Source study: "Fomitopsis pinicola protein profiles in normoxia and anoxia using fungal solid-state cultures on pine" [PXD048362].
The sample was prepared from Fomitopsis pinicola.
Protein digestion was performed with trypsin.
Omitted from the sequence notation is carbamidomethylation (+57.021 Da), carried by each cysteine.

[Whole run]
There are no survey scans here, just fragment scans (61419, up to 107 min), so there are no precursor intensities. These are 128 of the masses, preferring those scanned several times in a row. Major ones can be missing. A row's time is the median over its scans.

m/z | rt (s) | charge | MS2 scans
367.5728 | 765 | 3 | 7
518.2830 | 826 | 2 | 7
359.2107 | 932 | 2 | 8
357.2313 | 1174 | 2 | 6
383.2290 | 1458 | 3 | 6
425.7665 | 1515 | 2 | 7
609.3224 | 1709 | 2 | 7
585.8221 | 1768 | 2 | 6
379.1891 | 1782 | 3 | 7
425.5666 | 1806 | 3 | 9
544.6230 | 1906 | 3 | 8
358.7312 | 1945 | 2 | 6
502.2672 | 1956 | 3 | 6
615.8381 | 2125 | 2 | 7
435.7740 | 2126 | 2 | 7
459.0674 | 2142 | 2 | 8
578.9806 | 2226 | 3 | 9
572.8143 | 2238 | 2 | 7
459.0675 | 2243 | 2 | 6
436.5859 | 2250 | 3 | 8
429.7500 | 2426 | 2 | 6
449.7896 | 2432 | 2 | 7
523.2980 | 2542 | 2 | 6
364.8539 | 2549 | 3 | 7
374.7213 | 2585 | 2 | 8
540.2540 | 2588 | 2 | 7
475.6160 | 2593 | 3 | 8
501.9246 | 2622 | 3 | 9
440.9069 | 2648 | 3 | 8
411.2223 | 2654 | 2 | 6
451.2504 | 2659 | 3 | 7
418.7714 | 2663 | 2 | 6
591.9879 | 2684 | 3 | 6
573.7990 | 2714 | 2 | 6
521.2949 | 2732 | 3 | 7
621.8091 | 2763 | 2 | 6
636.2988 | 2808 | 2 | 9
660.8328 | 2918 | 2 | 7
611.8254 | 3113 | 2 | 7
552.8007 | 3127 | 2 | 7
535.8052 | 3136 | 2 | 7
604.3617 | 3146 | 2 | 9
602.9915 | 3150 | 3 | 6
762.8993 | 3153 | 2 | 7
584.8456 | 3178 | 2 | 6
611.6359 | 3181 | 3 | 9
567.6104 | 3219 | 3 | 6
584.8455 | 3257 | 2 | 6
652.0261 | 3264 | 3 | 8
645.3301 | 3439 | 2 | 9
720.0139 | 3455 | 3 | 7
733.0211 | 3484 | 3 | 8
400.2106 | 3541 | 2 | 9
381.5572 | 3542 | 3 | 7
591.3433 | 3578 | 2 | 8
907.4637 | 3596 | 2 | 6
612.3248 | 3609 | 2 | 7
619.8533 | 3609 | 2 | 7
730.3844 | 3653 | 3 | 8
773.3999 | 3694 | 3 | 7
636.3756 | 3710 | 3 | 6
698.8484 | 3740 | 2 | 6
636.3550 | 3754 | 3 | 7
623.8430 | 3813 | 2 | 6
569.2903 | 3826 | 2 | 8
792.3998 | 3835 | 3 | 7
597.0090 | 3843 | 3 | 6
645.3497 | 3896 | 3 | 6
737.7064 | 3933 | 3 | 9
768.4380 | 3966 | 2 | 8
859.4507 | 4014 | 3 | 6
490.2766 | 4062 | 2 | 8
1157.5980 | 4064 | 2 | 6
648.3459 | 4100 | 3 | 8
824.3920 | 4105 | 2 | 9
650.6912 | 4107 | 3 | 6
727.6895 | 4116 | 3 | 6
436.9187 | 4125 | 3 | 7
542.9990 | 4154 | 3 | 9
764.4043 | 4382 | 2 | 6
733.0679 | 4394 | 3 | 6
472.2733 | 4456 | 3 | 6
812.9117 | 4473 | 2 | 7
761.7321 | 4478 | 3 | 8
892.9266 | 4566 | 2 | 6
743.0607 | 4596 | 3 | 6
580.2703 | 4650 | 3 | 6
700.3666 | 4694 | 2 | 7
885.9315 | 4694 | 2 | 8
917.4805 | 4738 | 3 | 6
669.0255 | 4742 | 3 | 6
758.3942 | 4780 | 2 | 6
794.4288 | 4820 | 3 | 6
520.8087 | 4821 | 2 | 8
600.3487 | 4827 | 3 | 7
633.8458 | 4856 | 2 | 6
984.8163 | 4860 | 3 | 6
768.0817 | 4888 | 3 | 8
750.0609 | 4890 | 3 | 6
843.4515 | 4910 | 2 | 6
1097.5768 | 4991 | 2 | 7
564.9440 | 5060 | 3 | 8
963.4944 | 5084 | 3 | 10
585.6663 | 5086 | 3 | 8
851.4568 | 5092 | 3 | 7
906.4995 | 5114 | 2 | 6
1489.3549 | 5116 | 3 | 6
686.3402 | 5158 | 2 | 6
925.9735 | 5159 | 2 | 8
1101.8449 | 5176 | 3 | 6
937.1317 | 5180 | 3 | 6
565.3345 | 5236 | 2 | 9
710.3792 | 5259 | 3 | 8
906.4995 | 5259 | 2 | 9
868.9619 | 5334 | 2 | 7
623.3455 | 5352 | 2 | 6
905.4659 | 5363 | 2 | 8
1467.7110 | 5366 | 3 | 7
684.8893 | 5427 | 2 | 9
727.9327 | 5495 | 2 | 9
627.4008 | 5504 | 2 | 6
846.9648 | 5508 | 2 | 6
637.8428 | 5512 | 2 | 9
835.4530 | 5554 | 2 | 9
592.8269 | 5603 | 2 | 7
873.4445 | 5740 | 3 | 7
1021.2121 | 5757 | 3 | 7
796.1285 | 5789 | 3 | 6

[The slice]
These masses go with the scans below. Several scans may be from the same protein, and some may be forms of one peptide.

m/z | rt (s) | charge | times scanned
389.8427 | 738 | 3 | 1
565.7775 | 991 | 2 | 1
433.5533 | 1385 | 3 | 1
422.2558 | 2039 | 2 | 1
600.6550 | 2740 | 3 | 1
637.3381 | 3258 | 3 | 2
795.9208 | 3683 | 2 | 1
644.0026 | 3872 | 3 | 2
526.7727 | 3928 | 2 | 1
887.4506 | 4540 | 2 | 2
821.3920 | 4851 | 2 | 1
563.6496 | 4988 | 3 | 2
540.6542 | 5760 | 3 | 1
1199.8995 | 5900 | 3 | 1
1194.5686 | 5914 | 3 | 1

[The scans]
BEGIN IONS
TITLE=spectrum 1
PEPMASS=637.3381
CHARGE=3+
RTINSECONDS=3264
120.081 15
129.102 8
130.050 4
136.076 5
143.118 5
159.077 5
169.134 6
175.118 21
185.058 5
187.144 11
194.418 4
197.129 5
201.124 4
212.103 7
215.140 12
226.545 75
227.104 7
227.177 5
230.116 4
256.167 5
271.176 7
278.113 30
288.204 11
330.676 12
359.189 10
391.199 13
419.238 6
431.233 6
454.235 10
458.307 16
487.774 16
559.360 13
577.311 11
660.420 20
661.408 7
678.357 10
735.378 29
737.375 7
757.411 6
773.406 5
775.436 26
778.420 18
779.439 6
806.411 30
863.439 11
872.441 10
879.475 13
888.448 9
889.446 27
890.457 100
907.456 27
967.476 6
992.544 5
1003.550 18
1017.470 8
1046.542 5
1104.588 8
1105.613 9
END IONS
Likeliest peptide: RYVSATGATLDDTTGLLR (firm)
Fragment assignments: 136.076 [imm Y] | 159.077 [internal SA] | 175.118 [y1] | 187.144 [internal TL-CO] | 197.129 [internal TL-H2O] | 215.140 [internal TL] | 227.177 [internal LL] | 271.176 [y2-NH3] | 288.204 [y2] | 330.676 [b6-H2O 2+] | 359.189 [b7-H2O 2+] | 419.238 [b3] | 454.235 [b9 2+] | 458.307 [y4] | 559.360 [y5] | 577.311 [b5] | 678.357 [b6] | 735.378 [b7] | 737.375 [y15-H2O 2+] | 757.411 [y7-H2O] | 775.436 [y7] | 778.420 [a8] | 806.411 [b8] | 872.441 [y8-H2O] | 889.446 [b9-H2O] | 890.457 [y8] | 907.456 [b9] | 1003.550 [y9] | 1104.588 [y10]

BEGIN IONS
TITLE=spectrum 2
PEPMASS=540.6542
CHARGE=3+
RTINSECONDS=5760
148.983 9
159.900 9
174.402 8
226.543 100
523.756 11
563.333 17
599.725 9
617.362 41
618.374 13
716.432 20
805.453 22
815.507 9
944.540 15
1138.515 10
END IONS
Likeliest peptide: LHAQLIEVVSELLR (good)
Fragment assignments: 563.333 [b5] | 617.362 [y5] | 716.432 [y6] | 805.453 [b7] | 815.507 [y7] | 944.540 [y8]

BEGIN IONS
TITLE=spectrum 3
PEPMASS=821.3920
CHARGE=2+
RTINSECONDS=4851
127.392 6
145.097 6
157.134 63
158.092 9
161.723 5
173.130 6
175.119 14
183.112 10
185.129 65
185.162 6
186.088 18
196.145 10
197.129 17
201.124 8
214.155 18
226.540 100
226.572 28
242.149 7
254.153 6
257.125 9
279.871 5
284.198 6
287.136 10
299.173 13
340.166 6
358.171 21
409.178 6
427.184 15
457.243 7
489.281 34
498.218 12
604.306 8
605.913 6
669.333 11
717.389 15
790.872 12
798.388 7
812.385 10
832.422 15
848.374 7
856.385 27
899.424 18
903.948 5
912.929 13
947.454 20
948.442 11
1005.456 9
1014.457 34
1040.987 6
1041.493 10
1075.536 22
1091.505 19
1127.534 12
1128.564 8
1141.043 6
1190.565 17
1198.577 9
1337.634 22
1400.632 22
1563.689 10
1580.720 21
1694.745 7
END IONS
Likeliest peptide: QLSDAIDTEAEFFR (firm)
Fragment assignments: 158.092 [y1-NH3] | 175.119 [y1] | 214.155 [a2] | 242.149 [b2] | 427.184 [b4-NH3] | 498.218 [b5-NH3] | 669.333 [y5] | 798.388 [y6] | 812.385 [precursor-H2O 2+] | 899.424 [y7] | 1014.457 [y8] | 1127.534 [y9] | 1198.577 [y10] | 1400.632 [y12]

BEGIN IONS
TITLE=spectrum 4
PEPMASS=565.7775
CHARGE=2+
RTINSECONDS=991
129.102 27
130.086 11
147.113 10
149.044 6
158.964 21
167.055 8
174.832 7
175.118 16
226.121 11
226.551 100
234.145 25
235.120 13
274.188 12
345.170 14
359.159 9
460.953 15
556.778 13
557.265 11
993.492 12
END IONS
Likeliest peptide: HPQLEYESK (good)
Fragment assignments: 129.102 [y1-H2O] | 130.086 [y1-NH3] | 147.113 [y1] | 234.145 [y2] | 235.120 [b2] | 345.170 [b3-H2O] | 556.778 [precursor-H2O 2+] | 557.265 [precursor-NH3 2+] | 993.492 [y8]

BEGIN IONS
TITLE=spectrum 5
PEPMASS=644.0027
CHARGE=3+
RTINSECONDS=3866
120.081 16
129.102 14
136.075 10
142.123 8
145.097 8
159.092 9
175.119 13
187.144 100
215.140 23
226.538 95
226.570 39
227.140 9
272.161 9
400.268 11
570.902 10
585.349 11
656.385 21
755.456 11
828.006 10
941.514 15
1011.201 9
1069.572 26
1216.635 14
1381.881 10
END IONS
Likeliest peptide: TIAGANWFQDAVAANPKR (firm)
Fragment assignments: 120.081 [imm F] | 159.092 [imm W] | 175.119 [y1] | 187.144 [a2] | 215.140 [b2] | 400.268 [y3] | 585.349 [y5] | 656.385 [y6] | 755.456 [y7] | 941.514 [y9] | 1069.572 [y10] | 1216.635 [y11]

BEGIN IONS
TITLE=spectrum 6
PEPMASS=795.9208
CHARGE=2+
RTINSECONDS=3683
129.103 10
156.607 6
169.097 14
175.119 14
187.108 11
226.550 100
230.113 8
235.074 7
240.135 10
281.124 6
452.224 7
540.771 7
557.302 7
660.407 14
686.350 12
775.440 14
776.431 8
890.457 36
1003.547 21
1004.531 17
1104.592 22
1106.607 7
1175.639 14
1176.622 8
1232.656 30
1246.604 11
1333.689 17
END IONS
Relative to scan 1, this peptide measures about 319.17 Da lighter. The peaks in common include that scan's y1, y7, y8, y9 and y10.
Likeliest peptide: VSATGATLDDTTGLLR (firm)
Fragment assignments: 169.097 [b2-H2O] | 175.119 [y1] | 187.108 [b2] | 230.113 [internal ATG] | 240.135 [b3-H2O] | 660.407 [y6] | 775.440 [y7] | 890.457 [y8] | 1003.547 [y9] | 1104.592 [y10] | 1175.639 [y11] | 1232.656 [y12] | 1333.689 [y13]

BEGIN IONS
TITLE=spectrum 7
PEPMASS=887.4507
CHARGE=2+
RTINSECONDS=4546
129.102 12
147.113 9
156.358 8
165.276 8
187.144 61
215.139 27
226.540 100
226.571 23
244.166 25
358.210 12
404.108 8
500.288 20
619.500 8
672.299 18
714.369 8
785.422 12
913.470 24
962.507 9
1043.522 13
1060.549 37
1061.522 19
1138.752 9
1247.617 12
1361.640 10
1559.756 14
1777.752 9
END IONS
Relative to scan 5, this peptide measures about 156.10 Da lighter. Shared peaks include scan 5's b2. Moved by the same mass: scan 5's y3 to 244.166 (y2 here), y6 to 500.288 (y5 here), y9 to 785.422 (y8 here), y10 to 913.470 (y9 here), y11 to 1060.549 (y10 here).
Likeliest peptide: TIAGANWFQDAVAANPK (firm)
Fragment assignments: 129.102 [y1-H2O] | 147.113 [y1] | 187.144 [a2] | 215.139 [b2] | 244.166 [y2] | 358.210 [y3] | 500.288 [y5] | 714.369 [b7] | 785.422 [y8] | 913.470 [y9] | 1043.522 [y10-NH3] | 1060.549 [y10] | 1559.756 [y15]

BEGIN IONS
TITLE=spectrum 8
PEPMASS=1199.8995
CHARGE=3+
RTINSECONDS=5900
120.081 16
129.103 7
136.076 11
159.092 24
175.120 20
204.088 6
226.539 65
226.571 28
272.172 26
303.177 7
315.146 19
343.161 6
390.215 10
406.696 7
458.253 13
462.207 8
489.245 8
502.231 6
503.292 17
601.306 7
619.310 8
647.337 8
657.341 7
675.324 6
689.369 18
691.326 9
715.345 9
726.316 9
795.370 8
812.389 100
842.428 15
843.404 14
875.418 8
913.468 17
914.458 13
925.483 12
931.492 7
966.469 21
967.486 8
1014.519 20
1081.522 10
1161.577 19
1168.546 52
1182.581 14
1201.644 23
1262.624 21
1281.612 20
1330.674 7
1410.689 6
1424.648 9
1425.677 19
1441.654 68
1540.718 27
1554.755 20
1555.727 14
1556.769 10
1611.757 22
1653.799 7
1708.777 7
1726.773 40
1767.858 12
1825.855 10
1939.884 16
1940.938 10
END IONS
Likeliest peptide: LSTADFDKLDDM[+15.9949]TFTIGGVEYTFTANAQAWPR (good)
Fragment assignments: 120.081 [imm F] | 136.076 [imm Y] | 159.092 [imm W] | 175.120 [y1] | 272.172 [y2] | 343.161 [internal GGVE] | 458.253 [y3] | 657.341 [y5] | 726.316 [b13-H2O 2+] | 842.428 [y7] | 875.418 [y16-H2O 2+] | 913.468 [y8] | 1014.519 [y9] | 1161.577 [y10] | 1168.546 [b21 2+] | 1262.624 [y11] | 1425.677 [y12] | 1554.755 [y13] | 1555.727 [y27 2+] | 1653.799 [y14] | 1767.858 [y16]

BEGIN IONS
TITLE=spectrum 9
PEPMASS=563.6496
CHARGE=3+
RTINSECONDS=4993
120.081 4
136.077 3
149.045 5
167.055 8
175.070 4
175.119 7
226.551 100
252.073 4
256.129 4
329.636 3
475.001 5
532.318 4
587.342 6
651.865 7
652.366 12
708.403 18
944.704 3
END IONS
Likeliest peptide: SSVLETIVGRDFLPR (good)
Fragment assignments: 120.081 [imm F] | 175.070 [b2] | 175.119 [y1] | 256.129 [b3-H2O] | 532.318 [y4] | 587.342 [y10 2+] | 651.865 [y11 2+] | 708.403 [y12 2+]

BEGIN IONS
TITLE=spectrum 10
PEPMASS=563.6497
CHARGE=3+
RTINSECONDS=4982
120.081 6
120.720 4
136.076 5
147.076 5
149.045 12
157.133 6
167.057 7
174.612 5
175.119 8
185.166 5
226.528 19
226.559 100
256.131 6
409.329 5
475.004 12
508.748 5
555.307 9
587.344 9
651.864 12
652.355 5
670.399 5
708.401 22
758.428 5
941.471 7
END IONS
Same precursor as scan 9 and at about the same time. Recurring here: that scan's y1, y10 2+, y11 2+ and y12 2+.
Likeliest peptide: SSVLETIVGRDFLPR (good)
Fragment assignments: 120.081 [imm F] | 147.076 [a2] | 175.119 [y1] | 256.131 [b3-H2O] | 587.344 [y10 2+] | 651.864 [y11 2+] | 708.401 [y12 2+]

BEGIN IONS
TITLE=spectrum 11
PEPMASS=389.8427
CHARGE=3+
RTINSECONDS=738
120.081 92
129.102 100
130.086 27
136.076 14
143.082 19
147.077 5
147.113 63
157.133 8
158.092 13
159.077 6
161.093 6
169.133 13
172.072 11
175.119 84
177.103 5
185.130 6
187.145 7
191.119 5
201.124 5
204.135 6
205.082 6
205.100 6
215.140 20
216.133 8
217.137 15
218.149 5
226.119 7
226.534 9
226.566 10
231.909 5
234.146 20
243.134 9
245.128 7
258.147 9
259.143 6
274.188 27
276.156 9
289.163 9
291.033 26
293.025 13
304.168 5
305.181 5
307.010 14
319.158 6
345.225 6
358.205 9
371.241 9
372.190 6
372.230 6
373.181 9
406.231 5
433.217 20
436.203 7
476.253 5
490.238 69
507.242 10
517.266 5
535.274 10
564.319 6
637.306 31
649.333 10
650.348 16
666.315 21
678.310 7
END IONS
Likeliest peptide: SQDEASGSTSAK (fair)
Fragment assignments: 129.102 [y1-H2O] | 130.086 [y1-NH3] | 147.113 [y1] | 201.124 [y2-NH3] | 218.149 [y2] | 305.181 [y3] | 319.158 [y7 2+] | 406.231 [y4] | 637.306 [y7]

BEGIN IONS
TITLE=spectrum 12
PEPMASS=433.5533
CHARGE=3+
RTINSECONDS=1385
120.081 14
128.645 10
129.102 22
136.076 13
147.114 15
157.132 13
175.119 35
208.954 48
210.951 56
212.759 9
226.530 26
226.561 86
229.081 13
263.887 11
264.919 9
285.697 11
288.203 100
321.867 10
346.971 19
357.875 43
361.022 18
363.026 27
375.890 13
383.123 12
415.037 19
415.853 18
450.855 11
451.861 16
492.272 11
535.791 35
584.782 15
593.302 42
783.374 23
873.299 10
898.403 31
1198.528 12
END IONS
Likeliest peptide: [+42.0106]-ADSSSHRLDLR (good)
Fragment assignments: 175.119 [y1] | 229.081 [b2] | 288.203 [y2] | 492.272 [y8 2+] | 535.791 [y9 2+] | 584.782 [y10-NH3 2+] | 593.302 [y10 2+]

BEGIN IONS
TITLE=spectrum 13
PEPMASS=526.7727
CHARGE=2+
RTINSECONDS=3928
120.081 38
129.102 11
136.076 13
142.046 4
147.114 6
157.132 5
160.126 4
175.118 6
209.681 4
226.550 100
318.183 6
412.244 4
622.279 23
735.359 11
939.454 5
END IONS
Likeliest peptide: LGFIGVMCR (firm)
Fragment assignments: 120.081 [imm F] | 175.118 [y1] | 318.183 [b3] | 622.279 [y5] | 735.359 [y6] | 939.454 [y8]

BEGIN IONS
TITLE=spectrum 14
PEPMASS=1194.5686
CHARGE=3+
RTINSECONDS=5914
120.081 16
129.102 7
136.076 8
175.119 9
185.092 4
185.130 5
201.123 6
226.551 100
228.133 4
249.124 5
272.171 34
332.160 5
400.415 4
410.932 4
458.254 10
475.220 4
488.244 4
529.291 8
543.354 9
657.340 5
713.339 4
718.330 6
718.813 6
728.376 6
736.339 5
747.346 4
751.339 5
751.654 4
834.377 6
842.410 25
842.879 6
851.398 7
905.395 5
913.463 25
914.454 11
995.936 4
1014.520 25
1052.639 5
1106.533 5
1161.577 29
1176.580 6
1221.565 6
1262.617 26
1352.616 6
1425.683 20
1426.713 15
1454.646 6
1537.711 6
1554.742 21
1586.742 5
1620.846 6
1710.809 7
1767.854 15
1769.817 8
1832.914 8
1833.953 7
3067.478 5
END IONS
Relative to scan 8, this peptide measures about 15.99 Da lighter. Recurring here: that scan's y7, y8, y9, y10, y11, y12, y13 and y16.
Likeliest peptide: LSTADFDKLDDMTFTIGGVEYTFTANAQAWPR (firm)
Fragment assignments: 120.081 [imm F] | 136.076 [imm Y] | 175.119 [y1] | 201.123 [b2] | 228.133 [internal IGG] | 249.124 [internal TF] | 272.171 [y2] | 458.254 [y3] | 488.244 [b5] | 529.291 [y4] | 657.340 [y5] | 713.339 [y12 2+] | 718.330 [b13-H2O 2+] | 718.813 [b13-NH3 2+] | 728.376 [y6] | 842.410 [y7] | 842.879 [b15-NH3 2+] | 851.398 [b15 2+] | 913.463 [y8] | 1014.520 [y9] | 1106.533 [b10] | 1161.577 [y10] | 1221.565 [b11] | 1262.617 [y11] | 1352.616 [b12] | 1425.683 [y12] | 1454.646 [b27-NH3 2+] | 1537.711 [y13-NH3] | 1554.742 [y13] | 1710.809 [y15] | 1767.854 [y16]

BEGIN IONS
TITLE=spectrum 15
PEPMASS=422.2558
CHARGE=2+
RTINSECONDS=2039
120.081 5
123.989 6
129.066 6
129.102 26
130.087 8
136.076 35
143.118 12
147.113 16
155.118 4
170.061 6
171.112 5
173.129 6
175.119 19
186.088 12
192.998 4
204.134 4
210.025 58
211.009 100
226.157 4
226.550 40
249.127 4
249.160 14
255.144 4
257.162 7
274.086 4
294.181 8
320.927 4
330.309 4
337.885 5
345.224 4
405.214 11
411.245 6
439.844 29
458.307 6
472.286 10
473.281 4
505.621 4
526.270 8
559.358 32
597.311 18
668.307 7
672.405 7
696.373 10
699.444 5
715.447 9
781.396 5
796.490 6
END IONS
Likeliest peptide: GAGVTLIGR (good)
Fragment assignments: 129.066 [b2] | 175.119 [y1] | 186.088 [b3] | 345.224 [y3] | 458.307 [y4] | 559.358 [y5] | 715.447 [y7]

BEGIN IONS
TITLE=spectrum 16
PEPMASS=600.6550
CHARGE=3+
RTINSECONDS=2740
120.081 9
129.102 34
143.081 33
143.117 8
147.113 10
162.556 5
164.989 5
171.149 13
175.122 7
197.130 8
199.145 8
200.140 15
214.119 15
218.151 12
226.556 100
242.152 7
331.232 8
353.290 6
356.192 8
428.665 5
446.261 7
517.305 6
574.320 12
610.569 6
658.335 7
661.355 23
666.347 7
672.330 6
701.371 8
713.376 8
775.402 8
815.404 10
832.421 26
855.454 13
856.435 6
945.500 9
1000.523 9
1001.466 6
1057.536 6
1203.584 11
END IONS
Likeliest peptide: AAVNIKEELGNSGADLAK (firm)
Fragment assignments: 129.102 [y1-H2O] | 143.081 [b2] | 147.113 [y1] | 200.140 [y2-H2O] | 214.119 [internal VN] | 218.151 [y2] | 242.152 [b3] | 331.232 [y3] | 356.192 [b4] | 446.261 [y4] | 517.305 [y5] | 574.320 [y6] | 661.355 [y7] | 666.347 [y13 2+] | 775.402 [y8] | 815.404 [y9-NH3] | 832.421 [y9] | 855.454 [b8] | 856.435 [y17-NH3 2+] | 945.500 [y10] | 1057.536 [y11-NH3] | 1203.584 [y12]

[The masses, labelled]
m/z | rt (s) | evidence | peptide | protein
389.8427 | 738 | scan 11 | SQDEASGSTSAK (uncertain) | non-specific serine/threonine protein kinase (A0A165TC32), if the peptide is right
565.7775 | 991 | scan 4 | HPQLEYESK | non-specific serine/threonine protein kinase (A0A165TC32)
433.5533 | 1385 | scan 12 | [+42.0106]-ADSSSHRLDLR | non-specific serine/threonine protein kinase (A0A165TC32)
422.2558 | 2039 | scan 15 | GAGVTLIGR | Dynamin protein dnm1 (S8EXQ4)
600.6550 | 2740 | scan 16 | AAVNIKEELGNSGADLAK | Mnn4-regulates the mannosylphosphorylation (S8DLD5)
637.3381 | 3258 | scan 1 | RYVSATGATLDDTTGLLR | Peptidase A1 domain-containing protein (S8FUX5)
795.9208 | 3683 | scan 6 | VSATGATLDDTTGLLR | Peptidase A1 domain-containing protein (S8FUX5)
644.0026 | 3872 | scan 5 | TIAGANWFQDAVAANPKR | Mnn4-regulates the mannosylphosphorylation (S8DLD5)
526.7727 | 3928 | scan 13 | LGFIGVMCR | Dynamin protein dnm1 (S8EXQ4)
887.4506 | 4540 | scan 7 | TIAGANWFQDAVAANPK | Mnn4-regulates the mannosylphosphorylation (S8DLD5)
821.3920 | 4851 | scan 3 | QLSDAIDTEAEFFR | Dynamin protein dnm1 (S8EXQ4)
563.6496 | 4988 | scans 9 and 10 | SSVLETIVGRDFLPR | Dynamin protein dnm1 (S8EXQ4)
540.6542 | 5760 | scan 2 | LHAQLIEVVSELLR | Dynamin protein dnm1 (S8EXQ4)
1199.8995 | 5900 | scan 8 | LSTADFDKLDDM[+15.9949]TFTIGGVEYTFTANAQAWPR | Peptidase A1 domain-containing protein (S8FUX5)
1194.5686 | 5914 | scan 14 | LSTADFDKLDDMTFTIGGVEYTFTANAQAWPR | Peptidase A1 domain-containing protein (S8FUX5)

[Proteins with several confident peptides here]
- Scans 1, 6, 8 and 14: 3 peptides of Peptidase A1 domain-containing protein (FOMPIDRAFT_1029561, S8FUX5, Fomitopsis schrenkii). These scans cover residues 309-358 of its 422 residues.
- Scans 2, 3, 9, 10, 13 and 15: 5 peptides of Dynamin protein dnm1 (FOMPIDRAFT_1026234, S8EXQ4, Fomitopsis schrenkii). These scans cover residues 15-29, 206-214, 224-237, 431-444 and 608-616 of its 761 residues.
- Scans 4 and 12: 2 peptides of non-specific serine/threonine protein kinase (DAEQUDRAFT_762152, A0A165TC32, Daedalea quercina). These scans cover residues 2-12 and 54-62 of its 361 residues. Scan 11 may belong here too.
- Scans 5, 7 and 16: 3 peptides of Mnn4-regulates the mannosylphosphorylation (FOMPIDRAFT_131244, S8DLD5, Fomitopsis schrenkii). These scans cover residues 57-92 of its 341 residues.